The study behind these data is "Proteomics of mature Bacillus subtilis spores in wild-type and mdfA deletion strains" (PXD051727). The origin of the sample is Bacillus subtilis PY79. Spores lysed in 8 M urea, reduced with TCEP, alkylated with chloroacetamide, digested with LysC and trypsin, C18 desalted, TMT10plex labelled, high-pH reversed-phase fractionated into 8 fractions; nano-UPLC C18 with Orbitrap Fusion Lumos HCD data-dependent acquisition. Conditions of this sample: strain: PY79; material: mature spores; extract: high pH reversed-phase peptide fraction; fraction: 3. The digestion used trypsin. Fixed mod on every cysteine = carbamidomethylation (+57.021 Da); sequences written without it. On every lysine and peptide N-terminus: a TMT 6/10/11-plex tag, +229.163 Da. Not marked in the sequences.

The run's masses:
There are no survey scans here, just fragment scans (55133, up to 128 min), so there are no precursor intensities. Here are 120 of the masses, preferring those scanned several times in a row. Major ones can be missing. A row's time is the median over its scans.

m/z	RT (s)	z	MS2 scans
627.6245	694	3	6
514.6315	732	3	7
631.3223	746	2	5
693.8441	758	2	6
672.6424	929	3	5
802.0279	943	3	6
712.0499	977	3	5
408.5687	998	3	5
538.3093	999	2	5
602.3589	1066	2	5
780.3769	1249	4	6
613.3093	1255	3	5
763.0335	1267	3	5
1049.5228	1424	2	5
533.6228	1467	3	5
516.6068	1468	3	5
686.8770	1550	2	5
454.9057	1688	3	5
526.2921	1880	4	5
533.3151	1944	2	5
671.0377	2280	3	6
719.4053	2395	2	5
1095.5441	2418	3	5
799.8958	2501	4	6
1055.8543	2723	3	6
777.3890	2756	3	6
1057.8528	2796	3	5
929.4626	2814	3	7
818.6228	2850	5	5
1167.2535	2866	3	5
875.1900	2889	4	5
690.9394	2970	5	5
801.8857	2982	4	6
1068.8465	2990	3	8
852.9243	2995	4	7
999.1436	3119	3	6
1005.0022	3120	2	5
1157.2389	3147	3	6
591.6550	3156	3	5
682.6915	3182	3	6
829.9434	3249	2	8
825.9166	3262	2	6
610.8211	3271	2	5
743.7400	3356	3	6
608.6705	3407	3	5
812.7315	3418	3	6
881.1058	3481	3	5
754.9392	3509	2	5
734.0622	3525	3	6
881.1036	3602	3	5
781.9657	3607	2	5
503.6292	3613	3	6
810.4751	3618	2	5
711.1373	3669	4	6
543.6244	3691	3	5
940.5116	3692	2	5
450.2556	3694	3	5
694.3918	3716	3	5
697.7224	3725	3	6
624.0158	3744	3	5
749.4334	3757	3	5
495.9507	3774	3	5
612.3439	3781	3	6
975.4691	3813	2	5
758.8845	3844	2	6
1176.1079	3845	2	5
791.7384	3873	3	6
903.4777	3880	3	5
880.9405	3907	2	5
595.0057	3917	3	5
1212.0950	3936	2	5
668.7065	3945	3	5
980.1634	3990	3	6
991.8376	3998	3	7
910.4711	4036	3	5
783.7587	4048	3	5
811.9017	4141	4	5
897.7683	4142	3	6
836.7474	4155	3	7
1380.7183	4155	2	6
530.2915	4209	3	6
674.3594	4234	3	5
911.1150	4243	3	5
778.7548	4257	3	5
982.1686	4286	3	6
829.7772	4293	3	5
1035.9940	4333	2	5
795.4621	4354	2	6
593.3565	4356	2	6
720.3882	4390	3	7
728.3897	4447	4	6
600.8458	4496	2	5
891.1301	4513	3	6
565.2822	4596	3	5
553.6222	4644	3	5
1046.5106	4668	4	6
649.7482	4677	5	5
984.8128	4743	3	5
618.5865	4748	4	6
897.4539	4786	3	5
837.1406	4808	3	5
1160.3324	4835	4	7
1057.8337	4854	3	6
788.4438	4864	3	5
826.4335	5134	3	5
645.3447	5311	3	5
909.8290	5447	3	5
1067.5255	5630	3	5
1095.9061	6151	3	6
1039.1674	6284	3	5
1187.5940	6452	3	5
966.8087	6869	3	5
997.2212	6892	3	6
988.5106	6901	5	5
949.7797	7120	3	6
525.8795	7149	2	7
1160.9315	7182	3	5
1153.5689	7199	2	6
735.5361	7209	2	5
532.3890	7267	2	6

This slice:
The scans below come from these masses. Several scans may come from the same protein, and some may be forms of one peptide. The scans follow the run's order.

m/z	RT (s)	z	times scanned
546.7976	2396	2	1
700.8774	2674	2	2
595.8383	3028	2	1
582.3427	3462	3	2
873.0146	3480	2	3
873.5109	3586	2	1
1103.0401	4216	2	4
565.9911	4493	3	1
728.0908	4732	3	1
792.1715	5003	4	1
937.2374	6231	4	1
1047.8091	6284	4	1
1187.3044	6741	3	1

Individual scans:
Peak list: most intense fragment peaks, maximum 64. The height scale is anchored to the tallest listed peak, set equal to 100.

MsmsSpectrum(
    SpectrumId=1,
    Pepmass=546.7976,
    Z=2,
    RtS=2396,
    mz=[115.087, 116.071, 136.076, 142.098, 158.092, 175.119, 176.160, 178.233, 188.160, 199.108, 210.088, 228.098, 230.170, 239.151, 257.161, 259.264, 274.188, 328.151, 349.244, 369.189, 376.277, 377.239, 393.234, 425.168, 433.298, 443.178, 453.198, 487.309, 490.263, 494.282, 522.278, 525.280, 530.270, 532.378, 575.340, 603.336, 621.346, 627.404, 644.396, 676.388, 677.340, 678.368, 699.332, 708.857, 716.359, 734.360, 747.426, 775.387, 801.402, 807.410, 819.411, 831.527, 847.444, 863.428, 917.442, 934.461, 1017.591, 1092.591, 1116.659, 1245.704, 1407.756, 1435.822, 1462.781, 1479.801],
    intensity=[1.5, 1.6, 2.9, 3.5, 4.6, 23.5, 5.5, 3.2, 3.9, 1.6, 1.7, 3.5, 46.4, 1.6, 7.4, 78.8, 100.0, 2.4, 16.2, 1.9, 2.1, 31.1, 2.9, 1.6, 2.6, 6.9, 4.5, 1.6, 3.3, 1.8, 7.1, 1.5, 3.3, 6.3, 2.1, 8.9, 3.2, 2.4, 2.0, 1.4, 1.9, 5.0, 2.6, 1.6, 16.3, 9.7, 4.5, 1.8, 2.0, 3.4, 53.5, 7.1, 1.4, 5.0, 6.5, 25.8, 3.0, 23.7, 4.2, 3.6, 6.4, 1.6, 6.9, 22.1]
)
Match: FPETDVR
Assignment confidence: 0.98
From: DNA gyrase subunit A (gyrA, P05653)
Explained peaks:
mz,ion
158.092,y1-NH3
175.119,y1
230.170,whole tag
257.161,y2-NH3
274.188,y2
328.151,PET internal
349.244,a1
377.239,b1
443.178,PETD internal
490.263,y4
575.340,a3
603.336,b3
699.332,y6-NH3
716.359,y6
801.402,b5-H2O
819.411,b5
1092.591,parent

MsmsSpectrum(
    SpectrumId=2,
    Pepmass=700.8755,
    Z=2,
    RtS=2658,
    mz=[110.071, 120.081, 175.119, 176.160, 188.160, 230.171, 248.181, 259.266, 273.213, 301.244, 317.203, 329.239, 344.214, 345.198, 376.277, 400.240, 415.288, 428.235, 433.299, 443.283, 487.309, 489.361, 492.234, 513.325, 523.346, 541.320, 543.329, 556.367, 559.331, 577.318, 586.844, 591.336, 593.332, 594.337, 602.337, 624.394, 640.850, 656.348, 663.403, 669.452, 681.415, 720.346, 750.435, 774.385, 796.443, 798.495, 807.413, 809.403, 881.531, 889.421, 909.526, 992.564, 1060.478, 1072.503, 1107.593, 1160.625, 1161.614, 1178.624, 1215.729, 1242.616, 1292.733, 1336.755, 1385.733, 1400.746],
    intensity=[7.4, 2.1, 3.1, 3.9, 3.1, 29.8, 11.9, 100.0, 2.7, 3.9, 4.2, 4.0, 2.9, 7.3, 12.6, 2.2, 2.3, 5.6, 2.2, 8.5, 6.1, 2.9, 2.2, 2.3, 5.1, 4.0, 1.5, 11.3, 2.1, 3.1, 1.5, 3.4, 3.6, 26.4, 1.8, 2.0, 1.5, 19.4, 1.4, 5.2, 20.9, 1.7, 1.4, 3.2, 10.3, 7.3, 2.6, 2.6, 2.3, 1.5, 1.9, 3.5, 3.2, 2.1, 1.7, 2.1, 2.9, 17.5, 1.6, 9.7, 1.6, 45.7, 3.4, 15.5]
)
Match: DM(+15.99)IN(+0.98)GTFK
Assignment confidence: 0.99
From: FMN-dependent NADH:quinone oxidoreductase 1 (azoR1, O35022)
Explained peaks:
mz,ion
120.081,Imm-F
230.171,whole tag
317.203,a1
345.198,b1
376.277,y1
428.235,b2-CH4SO
492.234,b2
523.346,y2
541.320,b3-CH4SO
577.318,a3
624.394,y3
656.348,b4-CH4SO
663.403,y4-H2O
681.415,y4
720.346,b4
796.443,y5
909.526,y6
992.564,y7-CH4SO
1400.746,parent

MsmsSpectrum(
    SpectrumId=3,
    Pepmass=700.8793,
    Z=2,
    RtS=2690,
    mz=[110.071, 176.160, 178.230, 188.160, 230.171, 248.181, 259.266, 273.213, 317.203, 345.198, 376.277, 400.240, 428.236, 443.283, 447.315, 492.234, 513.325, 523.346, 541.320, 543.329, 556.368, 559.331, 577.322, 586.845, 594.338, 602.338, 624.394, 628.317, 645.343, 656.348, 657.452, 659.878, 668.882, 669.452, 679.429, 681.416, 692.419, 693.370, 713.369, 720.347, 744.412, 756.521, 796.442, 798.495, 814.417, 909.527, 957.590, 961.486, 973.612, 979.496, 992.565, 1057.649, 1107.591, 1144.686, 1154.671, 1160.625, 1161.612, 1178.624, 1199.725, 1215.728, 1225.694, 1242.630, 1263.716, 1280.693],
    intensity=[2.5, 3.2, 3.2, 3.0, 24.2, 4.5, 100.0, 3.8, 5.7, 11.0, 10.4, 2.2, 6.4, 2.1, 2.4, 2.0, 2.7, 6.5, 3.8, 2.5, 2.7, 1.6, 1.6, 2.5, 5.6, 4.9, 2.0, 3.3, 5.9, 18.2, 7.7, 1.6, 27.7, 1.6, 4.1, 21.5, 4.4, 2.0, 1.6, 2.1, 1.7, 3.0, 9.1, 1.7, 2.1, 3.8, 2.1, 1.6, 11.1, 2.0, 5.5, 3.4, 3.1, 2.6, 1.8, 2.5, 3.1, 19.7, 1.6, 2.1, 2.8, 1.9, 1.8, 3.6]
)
Same precursor as scan 2. Shared peaks include that scan's b2, b4, y1, y2, y3, y4, y5 and y6.
Match: DM(+15.99)IN(+0.98)GTFK
Assignment confidence: 0.99
From: FMN-dependent NADH:quinone oxidoreductase 1 (azoR1, O35022)
Explained peaks:
mz,ion
230.171,whole tag
317.203,a1
345.198,b1
376.277,y1
428.236,b2-CH4SO
492.234,b2
523.346,y2
541.320,b3-CH4SO
577.322,a3
624.394,y3
656.348,b4-CH4SO
668.882,parent-CH4SO²⁺
681.416,y4
713.369,b5-CH4SO
720.347,b4
796.442,y5
814.417,b6-CH4SO
909.527,y6
961.486,b7-CH4SO
992.565,y7-CH4SO

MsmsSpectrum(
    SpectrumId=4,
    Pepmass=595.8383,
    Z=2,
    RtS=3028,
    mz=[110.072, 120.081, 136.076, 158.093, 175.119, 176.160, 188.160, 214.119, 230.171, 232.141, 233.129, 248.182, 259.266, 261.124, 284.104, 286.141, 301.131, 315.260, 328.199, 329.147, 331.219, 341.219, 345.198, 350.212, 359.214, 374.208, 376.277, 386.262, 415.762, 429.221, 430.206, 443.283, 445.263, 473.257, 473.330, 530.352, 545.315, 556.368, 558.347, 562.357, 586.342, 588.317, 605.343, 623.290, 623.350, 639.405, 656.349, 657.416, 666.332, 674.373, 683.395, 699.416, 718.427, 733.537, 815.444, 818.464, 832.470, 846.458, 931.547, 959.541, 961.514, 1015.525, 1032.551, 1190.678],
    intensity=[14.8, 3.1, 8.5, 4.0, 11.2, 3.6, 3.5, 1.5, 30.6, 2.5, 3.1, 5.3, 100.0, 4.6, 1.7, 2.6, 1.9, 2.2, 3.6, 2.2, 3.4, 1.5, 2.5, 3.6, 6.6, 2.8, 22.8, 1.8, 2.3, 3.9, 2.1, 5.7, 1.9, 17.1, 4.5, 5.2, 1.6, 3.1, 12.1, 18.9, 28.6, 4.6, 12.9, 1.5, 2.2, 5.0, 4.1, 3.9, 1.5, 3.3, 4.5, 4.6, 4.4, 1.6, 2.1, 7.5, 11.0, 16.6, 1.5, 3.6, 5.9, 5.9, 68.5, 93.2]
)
Match: ENLPYLGR
Assignment confidence: 0.99
From: FMN-dependent NADH:quinone oxidoreductase 1 (azoR1, O35022)
Explained peaks:
mz,ion
136.076,Imm-Y
158.093,y1-NH3
175.119,y1
230.171,whole tag
232.141,y2
328.199,y3-NH3
331.219,a1
359.214,b1
374.208,LPY internal
445.263,a2
473.257,b2
558.347,a3
586.342,b3
588.317,y5-NH3
605.343,y5
683.395,b4
718.427,y6
815.444,y7-NH3
818.464,a5
832.470,y7
846.458,b5
931.547,a6
959.541,b6
1190.678,parent

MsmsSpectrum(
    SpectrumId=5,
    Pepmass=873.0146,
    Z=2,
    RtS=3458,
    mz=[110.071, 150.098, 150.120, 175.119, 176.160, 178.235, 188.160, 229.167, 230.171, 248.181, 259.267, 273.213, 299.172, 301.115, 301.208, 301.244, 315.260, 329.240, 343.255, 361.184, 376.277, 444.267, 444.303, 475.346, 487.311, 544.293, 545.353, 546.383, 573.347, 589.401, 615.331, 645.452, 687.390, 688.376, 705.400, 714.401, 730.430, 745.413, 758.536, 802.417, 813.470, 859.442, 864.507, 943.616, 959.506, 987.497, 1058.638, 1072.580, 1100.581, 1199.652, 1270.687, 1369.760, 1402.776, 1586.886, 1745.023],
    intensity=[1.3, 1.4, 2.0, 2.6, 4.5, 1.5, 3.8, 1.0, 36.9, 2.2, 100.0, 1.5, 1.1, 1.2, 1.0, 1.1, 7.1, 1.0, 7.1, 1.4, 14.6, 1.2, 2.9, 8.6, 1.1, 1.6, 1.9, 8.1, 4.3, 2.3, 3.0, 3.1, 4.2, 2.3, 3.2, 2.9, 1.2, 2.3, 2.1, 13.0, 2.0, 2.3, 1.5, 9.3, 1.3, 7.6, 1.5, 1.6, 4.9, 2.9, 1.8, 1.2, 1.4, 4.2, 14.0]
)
Match: ITENN(+0.98)GQLVAVK
Assignment confidence: 0.99
From: DNA gyrase subunit A (gyrA, P05653)
Explained peaks:
mz,ion
230.171,whole tag
299.172,GQL internal
301.115,N(+0.98)GQ internal
315.260,a1
343.255,b1
376.277,y1
444.303,b2
475.346,y2
545.353,a3
546.383,y3
573.347,b3
645.452,y4
687.390,b4
758.536,y5
802.417,b5
859.442,b6
864.507,parent-NH3²⁺
943.616,y7
959.506,a7
987.497,b7
1058.638,y8
1072.580,a8
1100.581,b8
1199.652,b9
1270.687,b10
1369.760,b11
1402.776,y11
1745.023,parent

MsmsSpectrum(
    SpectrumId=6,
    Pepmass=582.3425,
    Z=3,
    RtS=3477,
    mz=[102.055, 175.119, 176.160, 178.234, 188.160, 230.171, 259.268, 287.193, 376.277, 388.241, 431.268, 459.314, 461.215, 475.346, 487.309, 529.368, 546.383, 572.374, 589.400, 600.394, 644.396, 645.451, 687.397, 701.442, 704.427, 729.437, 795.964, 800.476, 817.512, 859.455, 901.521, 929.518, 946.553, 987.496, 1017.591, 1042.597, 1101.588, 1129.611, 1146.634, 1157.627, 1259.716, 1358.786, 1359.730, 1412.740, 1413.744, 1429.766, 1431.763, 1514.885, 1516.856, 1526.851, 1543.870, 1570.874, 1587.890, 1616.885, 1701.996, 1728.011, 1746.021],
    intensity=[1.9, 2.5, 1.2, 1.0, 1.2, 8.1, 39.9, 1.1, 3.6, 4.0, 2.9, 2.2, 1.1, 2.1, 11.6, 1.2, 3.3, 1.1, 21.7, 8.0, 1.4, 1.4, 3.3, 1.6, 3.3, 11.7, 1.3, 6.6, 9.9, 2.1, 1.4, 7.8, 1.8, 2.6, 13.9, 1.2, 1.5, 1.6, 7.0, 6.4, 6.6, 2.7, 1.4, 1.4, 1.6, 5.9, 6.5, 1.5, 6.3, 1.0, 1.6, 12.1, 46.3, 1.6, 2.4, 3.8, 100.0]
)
The same neutral mass as scan 5, in a different charge state and at about the same time. The peaks in common include that scan's b7, y1, y2, y3 and y4.
Match: ITENN(+0.98)GQLVAVK
Assignment confidence: 0.65
From: DNA gyrase subunit A (gyrA, P05653), if the peptide is right
Explained peaks:
mz,ion
102.055,Imm-E
230.171,whole tag
376.277,y1
475.346,y2
546.383,y3
645.451,y4
987.496,b7

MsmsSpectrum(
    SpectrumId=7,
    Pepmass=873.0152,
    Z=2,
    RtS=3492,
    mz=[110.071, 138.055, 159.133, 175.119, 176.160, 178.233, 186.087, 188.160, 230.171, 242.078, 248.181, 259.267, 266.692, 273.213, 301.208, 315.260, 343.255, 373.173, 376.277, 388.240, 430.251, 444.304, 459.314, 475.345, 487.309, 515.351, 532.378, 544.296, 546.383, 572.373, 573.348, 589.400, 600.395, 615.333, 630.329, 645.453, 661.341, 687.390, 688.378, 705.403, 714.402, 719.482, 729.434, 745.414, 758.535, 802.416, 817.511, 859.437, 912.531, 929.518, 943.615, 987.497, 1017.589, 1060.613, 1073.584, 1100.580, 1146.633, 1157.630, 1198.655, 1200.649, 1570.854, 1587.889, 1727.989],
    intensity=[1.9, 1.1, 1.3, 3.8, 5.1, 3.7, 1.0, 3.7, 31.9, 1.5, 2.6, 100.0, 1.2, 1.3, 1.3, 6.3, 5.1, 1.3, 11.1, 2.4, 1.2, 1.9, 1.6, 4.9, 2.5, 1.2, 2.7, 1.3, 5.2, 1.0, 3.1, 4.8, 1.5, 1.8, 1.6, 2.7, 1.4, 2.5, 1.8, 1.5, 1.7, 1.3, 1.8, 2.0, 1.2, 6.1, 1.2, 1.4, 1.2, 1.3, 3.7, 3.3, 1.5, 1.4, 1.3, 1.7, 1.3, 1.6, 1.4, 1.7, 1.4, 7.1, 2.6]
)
Same precursor as scan 5. Recurring here: scan 5's b7, b8, y1, y2, y3, y4, y5 and y7.
Match: ITENN(+0.98)GQLVAVK
Assignment confidence: 0.95
From: DNA gyrase subunit A (gyrA, P05653)
Explained peaks:
mz,ion
230.171,whole tag
315.260,a1
343.255,b1
376.277,y1
444.304,b2
475.345,y2
546.383,y3
573.348,b3
645.453,y4
687.390,b4
758.535,y5
802.416,b5
859.437,b6
943.615,y7
987.497,b7
1100.580,b8

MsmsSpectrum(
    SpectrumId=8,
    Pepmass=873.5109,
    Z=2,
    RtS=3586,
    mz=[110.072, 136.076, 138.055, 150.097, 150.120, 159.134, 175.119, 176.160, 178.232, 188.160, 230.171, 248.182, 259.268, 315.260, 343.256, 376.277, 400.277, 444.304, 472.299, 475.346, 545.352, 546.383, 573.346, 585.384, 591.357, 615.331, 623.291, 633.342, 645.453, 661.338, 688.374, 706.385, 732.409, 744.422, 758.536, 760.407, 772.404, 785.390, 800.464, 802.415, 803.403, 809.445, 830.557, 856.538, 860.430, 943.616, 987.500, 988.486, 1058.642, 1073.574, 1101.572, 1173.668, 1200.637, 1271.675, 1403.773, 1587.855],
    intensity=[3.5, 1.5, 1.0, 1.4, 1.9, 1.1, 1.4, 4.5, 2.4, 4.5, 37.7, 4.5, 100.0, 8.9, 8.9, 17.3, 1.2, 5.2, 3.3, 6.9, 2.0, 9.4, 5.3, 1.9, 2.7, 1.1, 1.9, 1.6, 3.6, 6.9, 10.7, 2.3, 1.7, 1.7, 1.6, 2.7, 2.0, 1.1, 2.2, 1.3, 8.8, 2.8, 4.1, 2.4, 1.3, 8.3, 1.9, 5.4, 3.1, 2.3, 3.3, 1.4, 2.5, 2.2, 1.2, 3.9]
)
Compared with scan 7, the neutral mass is about 0.99 Da heavier. Recurring here: scan 7's b2, b3, y1, y2, y3, y4, y5 and y7. Shifted by that mass: scan 7's b4 to 688.374, b5 to 803.403, b6 to 860.430, b7 to 988.486, b8 to 1101.572.
Match: ITEN(+0.98)N(+0.98)GQLVAVK
Assignment confidence: 0.99
From: DNA gyrase subunit A (gyrA, P05653)
Explained peaks:
mz,ion
230.171,whole tag
315.260,a1
343.256,b1
376.277,y1
444.304,b2
475.346,y2
545.352,a3
546.383,y3
573.346,b3
645.453,y4
688.374,b4
758.536,y5
785.390,b5-H2O
803.403,b5
860.430,b6
943.616,y7
988.486,b7
1058.642,y8
1073.574,a8
1101.572,b8
1173.668,y9
1200.637,b9
1271.675,b10
1403.773,y11

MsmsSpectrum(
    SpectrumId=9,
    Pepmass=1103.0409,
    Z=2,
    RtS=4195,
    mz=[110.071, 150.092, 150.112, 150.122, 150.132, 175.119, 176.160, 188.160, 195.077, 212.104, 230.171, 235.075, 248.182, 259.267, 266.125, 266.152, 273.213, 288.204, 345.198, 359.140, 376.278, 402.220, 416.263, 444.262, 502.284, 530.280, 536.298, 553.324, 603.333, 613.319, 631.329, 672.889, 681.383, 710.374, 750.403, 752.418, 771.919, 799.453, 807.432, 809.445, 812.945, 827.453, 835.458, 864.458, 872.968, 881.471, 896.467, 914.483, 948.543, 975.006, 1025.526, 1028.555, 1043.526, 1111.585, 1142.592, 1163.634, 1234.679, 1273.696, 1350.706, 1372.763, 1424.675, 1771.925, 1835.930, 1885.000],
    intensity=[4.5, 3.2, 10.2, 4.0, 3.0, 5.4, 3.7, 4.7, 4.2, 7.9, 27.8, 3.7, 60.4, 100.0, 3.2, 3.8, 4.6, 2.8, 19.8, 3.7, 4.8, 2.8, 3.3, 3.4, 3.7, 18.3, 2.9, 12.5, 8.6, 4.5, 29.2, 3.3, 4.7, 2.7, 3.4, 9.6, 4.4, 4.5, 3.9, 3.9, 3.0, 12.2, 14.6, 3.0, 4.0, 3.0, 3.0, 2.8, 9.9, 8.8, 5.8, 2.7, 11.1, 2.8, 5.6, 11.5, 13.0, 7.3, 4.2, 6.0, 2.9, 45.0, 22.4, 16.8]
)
Match: unassigned

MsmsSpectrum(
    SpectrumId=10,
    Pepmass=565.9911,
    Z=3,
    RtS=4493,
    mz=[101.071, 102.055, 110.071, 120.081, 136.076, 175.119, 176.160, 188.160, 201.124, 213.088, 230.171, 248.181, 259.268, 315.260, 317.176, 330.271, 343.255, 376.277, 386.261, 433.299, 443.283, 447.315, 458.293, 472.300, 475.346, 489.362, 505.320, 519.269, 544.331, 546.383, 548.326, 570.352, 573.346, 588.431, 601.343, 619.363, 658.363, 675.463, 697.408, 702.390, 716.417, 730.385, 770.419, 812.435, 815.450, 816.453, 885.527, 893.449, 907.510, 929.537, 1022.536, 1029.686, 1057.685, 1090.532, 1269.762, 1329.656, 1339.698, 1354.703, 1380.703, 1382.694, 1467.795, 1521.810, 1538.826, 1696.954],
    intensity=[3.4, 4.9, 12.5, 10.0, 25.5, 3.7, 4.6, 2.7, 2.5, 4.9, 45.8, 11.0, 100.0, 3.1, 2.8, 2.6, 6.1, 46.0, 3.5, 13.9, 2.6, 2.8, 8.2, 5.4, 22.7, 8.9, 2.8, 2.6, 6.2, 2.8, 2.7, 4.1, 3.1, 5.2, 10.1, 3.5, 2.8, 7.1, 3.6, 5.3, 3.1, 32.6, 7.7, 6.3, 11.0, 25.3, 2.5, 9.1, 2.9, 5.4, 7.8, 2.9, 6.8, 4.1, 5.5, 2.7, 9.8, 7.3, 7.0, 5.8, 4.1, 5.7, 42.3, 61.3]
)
Match: IEEEYQSLVK
Assignment confidence: 0.99
From: DNA gyrase subunit A (gyrA, P05653)
Explained peaks:
mz,ion
101.071,Imm-Q
102.055,Imm-E
136.076,Imm-Y
230.171,whole tag
315.260,a1
343.255,b1
376.277,y1
472.300,b2
475.346,y2
573.346,a3
588.431,y3
601.343,b3
675.463,y4
702.390,a4
730.385,b4
893.449,b5
1090.532,b7-H2O

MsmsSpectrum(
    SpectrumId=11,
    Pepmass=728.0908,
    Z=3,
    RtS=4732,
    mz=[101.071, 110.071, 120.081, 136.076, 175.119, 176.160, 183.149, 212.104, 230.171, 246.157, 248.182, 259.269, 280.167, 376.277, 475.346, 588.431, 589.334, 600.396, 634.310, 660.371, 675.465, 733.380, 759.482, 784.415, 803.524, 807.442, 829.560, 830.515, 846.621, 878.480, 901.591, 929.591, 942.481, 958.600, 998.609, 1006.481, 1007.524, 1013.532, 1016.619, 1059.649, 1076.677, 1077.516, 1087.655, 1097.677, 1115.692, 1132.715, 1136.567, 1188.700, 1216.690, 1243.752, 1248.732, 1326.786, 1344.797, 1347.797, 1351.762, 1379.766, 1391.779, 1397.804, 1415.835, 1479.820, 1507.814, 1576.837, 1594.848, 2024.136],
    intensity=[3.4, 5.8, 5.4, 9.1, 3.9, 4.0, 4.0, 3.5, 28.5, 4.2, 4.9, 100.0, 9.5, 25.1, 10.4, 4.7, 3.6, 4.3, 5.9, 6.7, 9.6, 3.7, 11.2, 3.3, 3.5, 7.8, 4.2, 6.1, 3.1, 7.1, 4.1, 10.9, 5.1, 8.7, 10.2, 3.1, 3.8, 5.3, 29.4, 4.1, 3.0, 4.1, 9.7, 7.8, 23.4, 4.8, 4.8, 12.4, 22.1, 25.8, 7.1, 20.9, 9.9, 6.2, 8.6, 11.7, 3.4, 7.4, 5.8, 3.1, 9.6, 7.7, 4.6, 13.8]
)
Against scan 10, the neutral mass is about 486.30 Da heavier. Shared peaks include scan 10's y1, y2, y3 and y4. Moved by the same mass: that scan's b1 to 829.560 (b3 here), b2 to 958.600 (b4 here), b3 to 1087.655 (b5 here), b4 to 1216.690 (b6 here), b5 to 1379.766 (b7 here).
Match: EKIEEEYQSLVK
Assignment confidence: 0.99
From: DNA gyrase subunit A (gyrA, P05653)
Explained peaks:
mz,ion
101.071,Imm-Q
136.076,Imm-Y
230.171,whole tag
376.277,y1
475.346,y2
588.431,y3
600.396,KIE internal
675.465,y4
803.524,y5
829.560,b3
958.600,b4
1059.649,a5
1087.655,b5
1188.700,a6
1216.690,b6
1351.762,a7
1379.766,b7
1479.820,a8
1507.814,b8
1576.837,b9-H2O
1594.848,b9

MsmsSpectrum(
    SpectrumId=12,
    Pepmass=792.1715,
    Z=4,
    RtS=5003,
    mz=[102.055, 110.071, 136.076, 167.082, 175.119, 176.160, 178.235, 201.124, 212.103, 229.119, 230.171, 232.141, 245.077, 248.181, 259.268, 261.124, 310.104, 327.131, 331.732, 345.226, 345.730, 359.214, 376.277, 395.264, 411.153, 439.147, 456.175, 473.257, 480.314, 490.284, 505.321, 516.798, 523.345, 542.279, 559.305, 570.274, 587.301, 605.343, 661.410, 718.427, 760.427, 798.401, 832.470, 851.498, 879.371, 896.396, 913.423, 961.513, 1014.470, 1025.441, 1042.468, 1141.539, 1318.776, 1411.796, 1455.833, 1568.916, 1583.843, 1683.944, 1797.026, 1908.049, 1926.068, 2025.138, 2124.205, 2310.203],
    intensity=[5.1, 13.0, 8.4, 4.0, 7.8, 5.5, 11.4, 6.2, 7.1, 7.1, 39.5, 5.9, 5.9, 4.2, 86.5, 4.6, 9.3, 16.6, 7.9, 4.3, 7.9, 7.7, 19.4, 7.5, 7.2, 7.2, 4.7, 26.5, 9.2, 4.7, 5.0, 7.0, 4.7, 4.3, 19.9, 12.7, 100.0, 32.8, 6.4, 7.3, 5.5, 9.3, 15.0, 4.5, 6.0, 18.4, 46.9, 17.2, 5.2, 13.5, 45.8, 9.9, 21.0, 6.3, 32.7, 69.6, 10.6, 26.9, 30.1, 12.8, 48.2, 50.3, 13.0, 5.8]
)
Against scan 4, the neutral mass is about 1974.99 Da heavier. Shared peaks include scan 4's b1, b2, y1, y2, y5, y6 and y7.
Match: ENNPNDEVVELDLHKENLPYLGR
Assignment confidence: 0.99
From: FMN-dependent NADH:quinone oxidoreductase 1 (azoR1, O35022)
Explained peaks:
mz,ion
102.055,Imm-E
110.071,Imm-H
136.076,Imm-Y
175.119,y1
201.124,EV-CO internal
212.103,NP internal
229.119,EV internal
230.171,whole tag
232.141,y2
245.077,DE internal
261.124,PY internal
327.131,PND internal
345.226,y3
359.214,b1
456.175,PNDE internal
473.257,b2
559.305,a3
570.274,b3-NH3
587.301,b3
605.343,y5
718.427,y6
798.401,b5
832.470,y7
896.396,b6-NH3
913.423,b6
961.513,y8
1014.470,a7
1025.441,b7-NH3
1042.468,b7
1141.539,b8
1318.776,y9
1455.833,y10
1568.916,y11
1683.944,y12
1797.026,y13
1908.049,y14-H2O
1926.068,y14
2025.138,y15
2124.205,y16

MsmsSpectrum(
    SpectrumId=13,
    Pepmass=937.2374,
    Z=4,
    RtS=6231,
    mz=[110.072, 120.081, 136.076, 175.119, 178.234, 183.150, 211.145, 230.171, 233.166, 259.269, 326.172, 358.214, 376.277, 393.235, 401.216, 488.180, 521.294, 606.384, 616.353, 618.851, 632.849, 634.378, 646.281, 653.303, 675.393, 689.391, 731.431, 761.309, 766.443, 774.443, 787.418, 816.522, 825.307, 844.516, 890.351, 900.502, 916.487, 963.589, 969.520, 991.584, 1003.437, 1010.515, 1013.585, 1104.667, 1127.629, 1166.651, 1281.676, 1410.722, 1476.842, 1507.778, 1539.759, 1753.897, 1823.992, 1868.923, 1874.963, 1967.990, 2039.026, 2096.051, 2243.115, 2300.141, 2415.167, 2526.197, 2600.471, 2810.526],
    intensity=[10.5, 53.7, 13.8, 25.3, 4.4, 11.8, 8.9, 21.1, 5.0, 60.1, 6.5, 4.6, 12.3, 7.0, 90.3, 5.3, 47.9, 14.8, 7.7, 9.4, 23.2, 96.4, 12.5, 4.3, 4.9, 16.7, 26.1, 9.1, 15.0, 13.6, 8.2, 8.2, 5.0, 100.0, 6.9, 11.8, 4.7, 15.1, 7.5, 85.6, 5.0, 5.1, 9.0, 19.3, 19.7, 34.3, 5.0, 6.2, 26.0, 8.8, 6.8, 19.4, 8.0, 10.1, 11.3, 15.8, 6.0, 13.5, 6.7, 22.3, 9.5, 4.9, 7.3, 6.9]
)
Match: YQIPLFIVENGFGAVDTLEEDGKVHDPER
Assignment confidence: 0.90
From: Aryl-phospho-beta-D-glucosidase BglA (bglA, P42973)
Explained peaks:
mz,ion
110.072,Imm-H
120.081,Imm-F
136.076,Imm-Y
175.119,y1
183.150,IP-CO internal
211.145,IP internal
230.171,whole tag
358.214,PLF internal
393.235,b1
401.216,y3
521.294,b2
606.384,a3
634.378,b3
653.303,y5
731.431,b4
816.522,a5
844.516,b5
963.589,a6
991.584,b6
1104.667,b7
1166.651,y8
1281.676,y9
1410.722,y10
1539.759,y11
1753.897,y13
1868.923,y14
1967.990,y15
2039.026,y16
2096.051,y17
2243.115,y18
2300.141,y19
2526.197,y21-NH3
Apparently also in the isolation window: SALDGNLLNHLVAFENYPLDQELENGSM(+15.99)EDR (4+), giving b4 616.353, b6 787.418, b7 900.502, b8 1013.585, b9 1127.629, b12 1476.842, b15 1823.992

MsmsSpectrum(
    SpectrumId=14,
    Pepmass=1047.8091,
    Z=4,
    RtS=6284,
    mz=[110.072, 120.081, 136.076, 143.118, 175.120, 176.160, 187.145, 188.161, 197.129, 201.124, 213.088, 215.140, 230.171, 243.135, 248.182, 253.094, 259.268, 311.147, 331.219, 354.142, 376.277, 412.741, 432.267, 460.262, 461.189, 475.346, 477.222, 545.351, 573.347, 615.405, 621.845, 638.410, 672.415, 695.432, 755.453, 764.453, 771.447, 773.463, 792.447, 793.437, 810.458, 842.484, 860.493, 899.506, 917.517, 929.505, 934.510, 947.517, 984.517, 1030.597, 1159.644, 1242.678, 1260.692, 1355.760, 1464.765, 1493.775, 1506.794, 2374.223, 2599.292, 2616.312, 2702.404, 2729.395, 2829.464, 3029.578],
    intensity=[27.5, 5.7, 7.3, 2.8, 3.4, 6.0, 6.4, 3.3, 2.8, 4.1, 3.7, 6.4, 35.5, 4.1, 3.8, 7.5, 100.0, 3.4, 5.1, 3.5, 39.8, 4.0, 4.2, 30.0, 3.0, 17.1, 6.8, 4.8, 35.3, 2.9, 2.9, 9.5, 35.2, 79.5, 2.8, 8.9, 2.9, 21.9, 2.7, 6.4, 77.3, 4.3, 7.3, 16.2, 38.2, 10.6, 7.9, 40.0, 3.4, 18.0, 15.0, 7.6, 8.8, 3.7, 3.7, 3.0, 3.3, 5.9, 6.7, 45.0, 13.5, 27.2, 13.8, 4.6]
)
Match: TEIVTSGLETIEDEDLIERENIVVTLTHNGYVK
Assignment confidence: 0.99
From: DNA gyrase subunit A (gyrA, P05653)
Explained peaks:
mz,ion
110.072,Imm-H
136.076,Imm-Y
187.145,TI-CO internal
197.129,TI-H2O internal
201.124,VT internal
215.140,TI internal
230.171,whole tag
243.135,EI internal
331.219,b1
376.277,y1
432.267,a2
460.262,b2
475.346,y2
545.351,a3
573.347,b3
638.410,y3
672.415,b4
695.432,y4
755.453,b5-H2O
773.463,b5
792.447,y5-NH3
842.484,b6-H2O
860.493,b6
899.506,b7-H2O
917.517,b7
929.505,y6-NH3
1030.597,b8
1159.644,b9
1242.678,b10-H2O
1260.692,b10
1355.760,b11-H2O
1506.794,y24-NH3²⁺
2599.292,b21-NH3
2616.312,b21
2729.395,b22

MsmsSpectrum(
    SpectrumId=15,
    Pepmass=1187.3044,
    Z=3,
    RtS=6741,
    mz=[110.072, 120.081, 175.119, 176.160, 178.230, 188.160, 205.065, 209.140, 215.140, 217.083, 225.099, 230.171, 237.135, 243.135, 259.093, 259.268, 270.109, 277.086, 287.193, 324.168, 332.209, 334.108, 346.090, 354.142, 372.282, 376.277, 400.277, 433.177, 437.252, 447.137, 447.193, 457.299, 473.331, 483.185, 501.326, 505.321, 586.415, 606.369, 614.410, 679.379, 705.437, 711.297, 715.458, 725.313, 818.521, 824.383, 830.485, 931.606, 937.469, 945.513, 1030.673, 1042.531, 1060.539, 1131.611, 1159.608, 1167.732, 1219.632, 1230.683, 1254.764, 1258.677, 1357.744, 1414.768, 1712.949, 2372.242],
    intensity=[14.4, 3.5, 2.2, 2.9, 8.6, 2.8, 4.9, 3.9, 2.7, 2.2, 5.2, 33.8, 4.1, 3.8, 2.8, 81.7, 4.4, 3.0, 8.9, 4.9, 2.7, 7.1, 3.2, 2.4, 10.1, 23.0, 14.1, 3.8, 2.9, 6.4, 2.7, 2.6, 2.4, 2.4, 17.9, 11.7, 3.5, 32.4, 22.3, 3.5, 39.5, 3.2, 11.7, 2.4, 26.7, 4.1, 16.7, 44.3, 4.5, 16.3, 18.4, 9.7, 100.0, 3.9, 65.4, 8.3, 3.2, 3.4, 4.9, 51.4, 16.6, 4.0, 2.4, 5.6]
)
Match: GITLTDDDVVVGM(+15.99)EILEEESHVLIVTEK picked at isotope +2
Assignment confidence: 0.99
From: DNA gyrase subunit A (gyrA, P05653)
Explained peaks:
mz,ion
110.072,Imm-H
205.065,GM(+15.99) internal
209.140,HV-CO internal
215.140,IT internal
217.083,TD internal
225.099,SH internal
230.171,whole tag
237.135,HV internal
243.135,EI internal
259.093,EE internal
277.086,M(+15.99)E internal
287.193,b1
324.168,SHV internal
334.108,GM(+15.99)E internal
346.090,DDD internal
354.142,ESH internal
372.282,a2
376.277,y1
400.277,b2
433.177,VGM(+15.99)E internal
437.252,SHVL internal
447.137,TDDD internal
447.193,GM(+15.99)EI internal
457.299,y6-H2O²⁺
473.331,a3
483.185,EESH internal
501.326,b3
505.321,y2
586.415,a4
606.369,y3
614.410,b4
705.437,y4
715.458,b5
818.521,y5
830.485,b6
931.606,y6
945.513,b7
1030.673,y7
1042.531,b8-H2O
1060.539,b8
1131.611,a9
1159.608,b9
1167.732,y8
1230.683,a10
1254.764,y9
1258.677,b10
1357.744,b11
1414.768,b12

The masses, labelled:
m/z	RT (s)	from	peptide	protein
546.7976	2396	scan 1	FPETDVR	gyrA
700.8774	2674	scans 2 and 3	DM(+15.99)IN(+0.98)GTFK	azoR1
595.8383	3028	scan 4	ENLPYLGR	azoR1
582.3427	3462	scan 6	ITENN(+0.98)GQLVAVK (uncertain)	gyrA, if the peptide is right
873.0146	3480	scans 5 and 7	ITENN(+0.98)GQLVAVK	gyrA
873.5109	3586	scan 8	ITEN(+0.98)N(+0.98)GQLVAVK	gyrA
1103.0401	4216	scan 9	no label	-
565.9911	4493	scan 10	IEEEYQSLVK	gyrA
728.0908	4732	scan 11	EKIEEEYQSLVK	gyrA
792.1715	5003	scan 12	ENNPNDEVVELDLHKENLPYLGR	azoR1
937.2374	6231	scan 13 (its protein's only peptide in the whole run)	YQIPLFIVENGFGAVDTLEEDGKVHDPER	bglA (rests on one peptide)
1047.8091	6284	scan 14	TEIVTSGLETIEDEDLIERENIVVTLTHNGYVK	gyrA
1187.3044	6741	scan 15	GITLTDDDVVVGM(+15.99)EILEEESHVLIVTEK picked at isotope +2	gyrA

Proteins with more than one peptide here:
- Scans 1, 5, 7, 8, 10, 11, 14 and 15: 6 peptides of DNA gyrase subunit A (gyrA, P05653). These scans cover residues 438-449, 485-517, 673-679, 690-717 and 743-754 of its 821 residues. Scan 6 may belong here too.
- Scans 2, 3, 4 and 12: 3 peptides of FMN-dependent NADH:quinone oxidoreductase 1 (azoR1, O35022). These scans cover residues 32-62 of its 208 residues.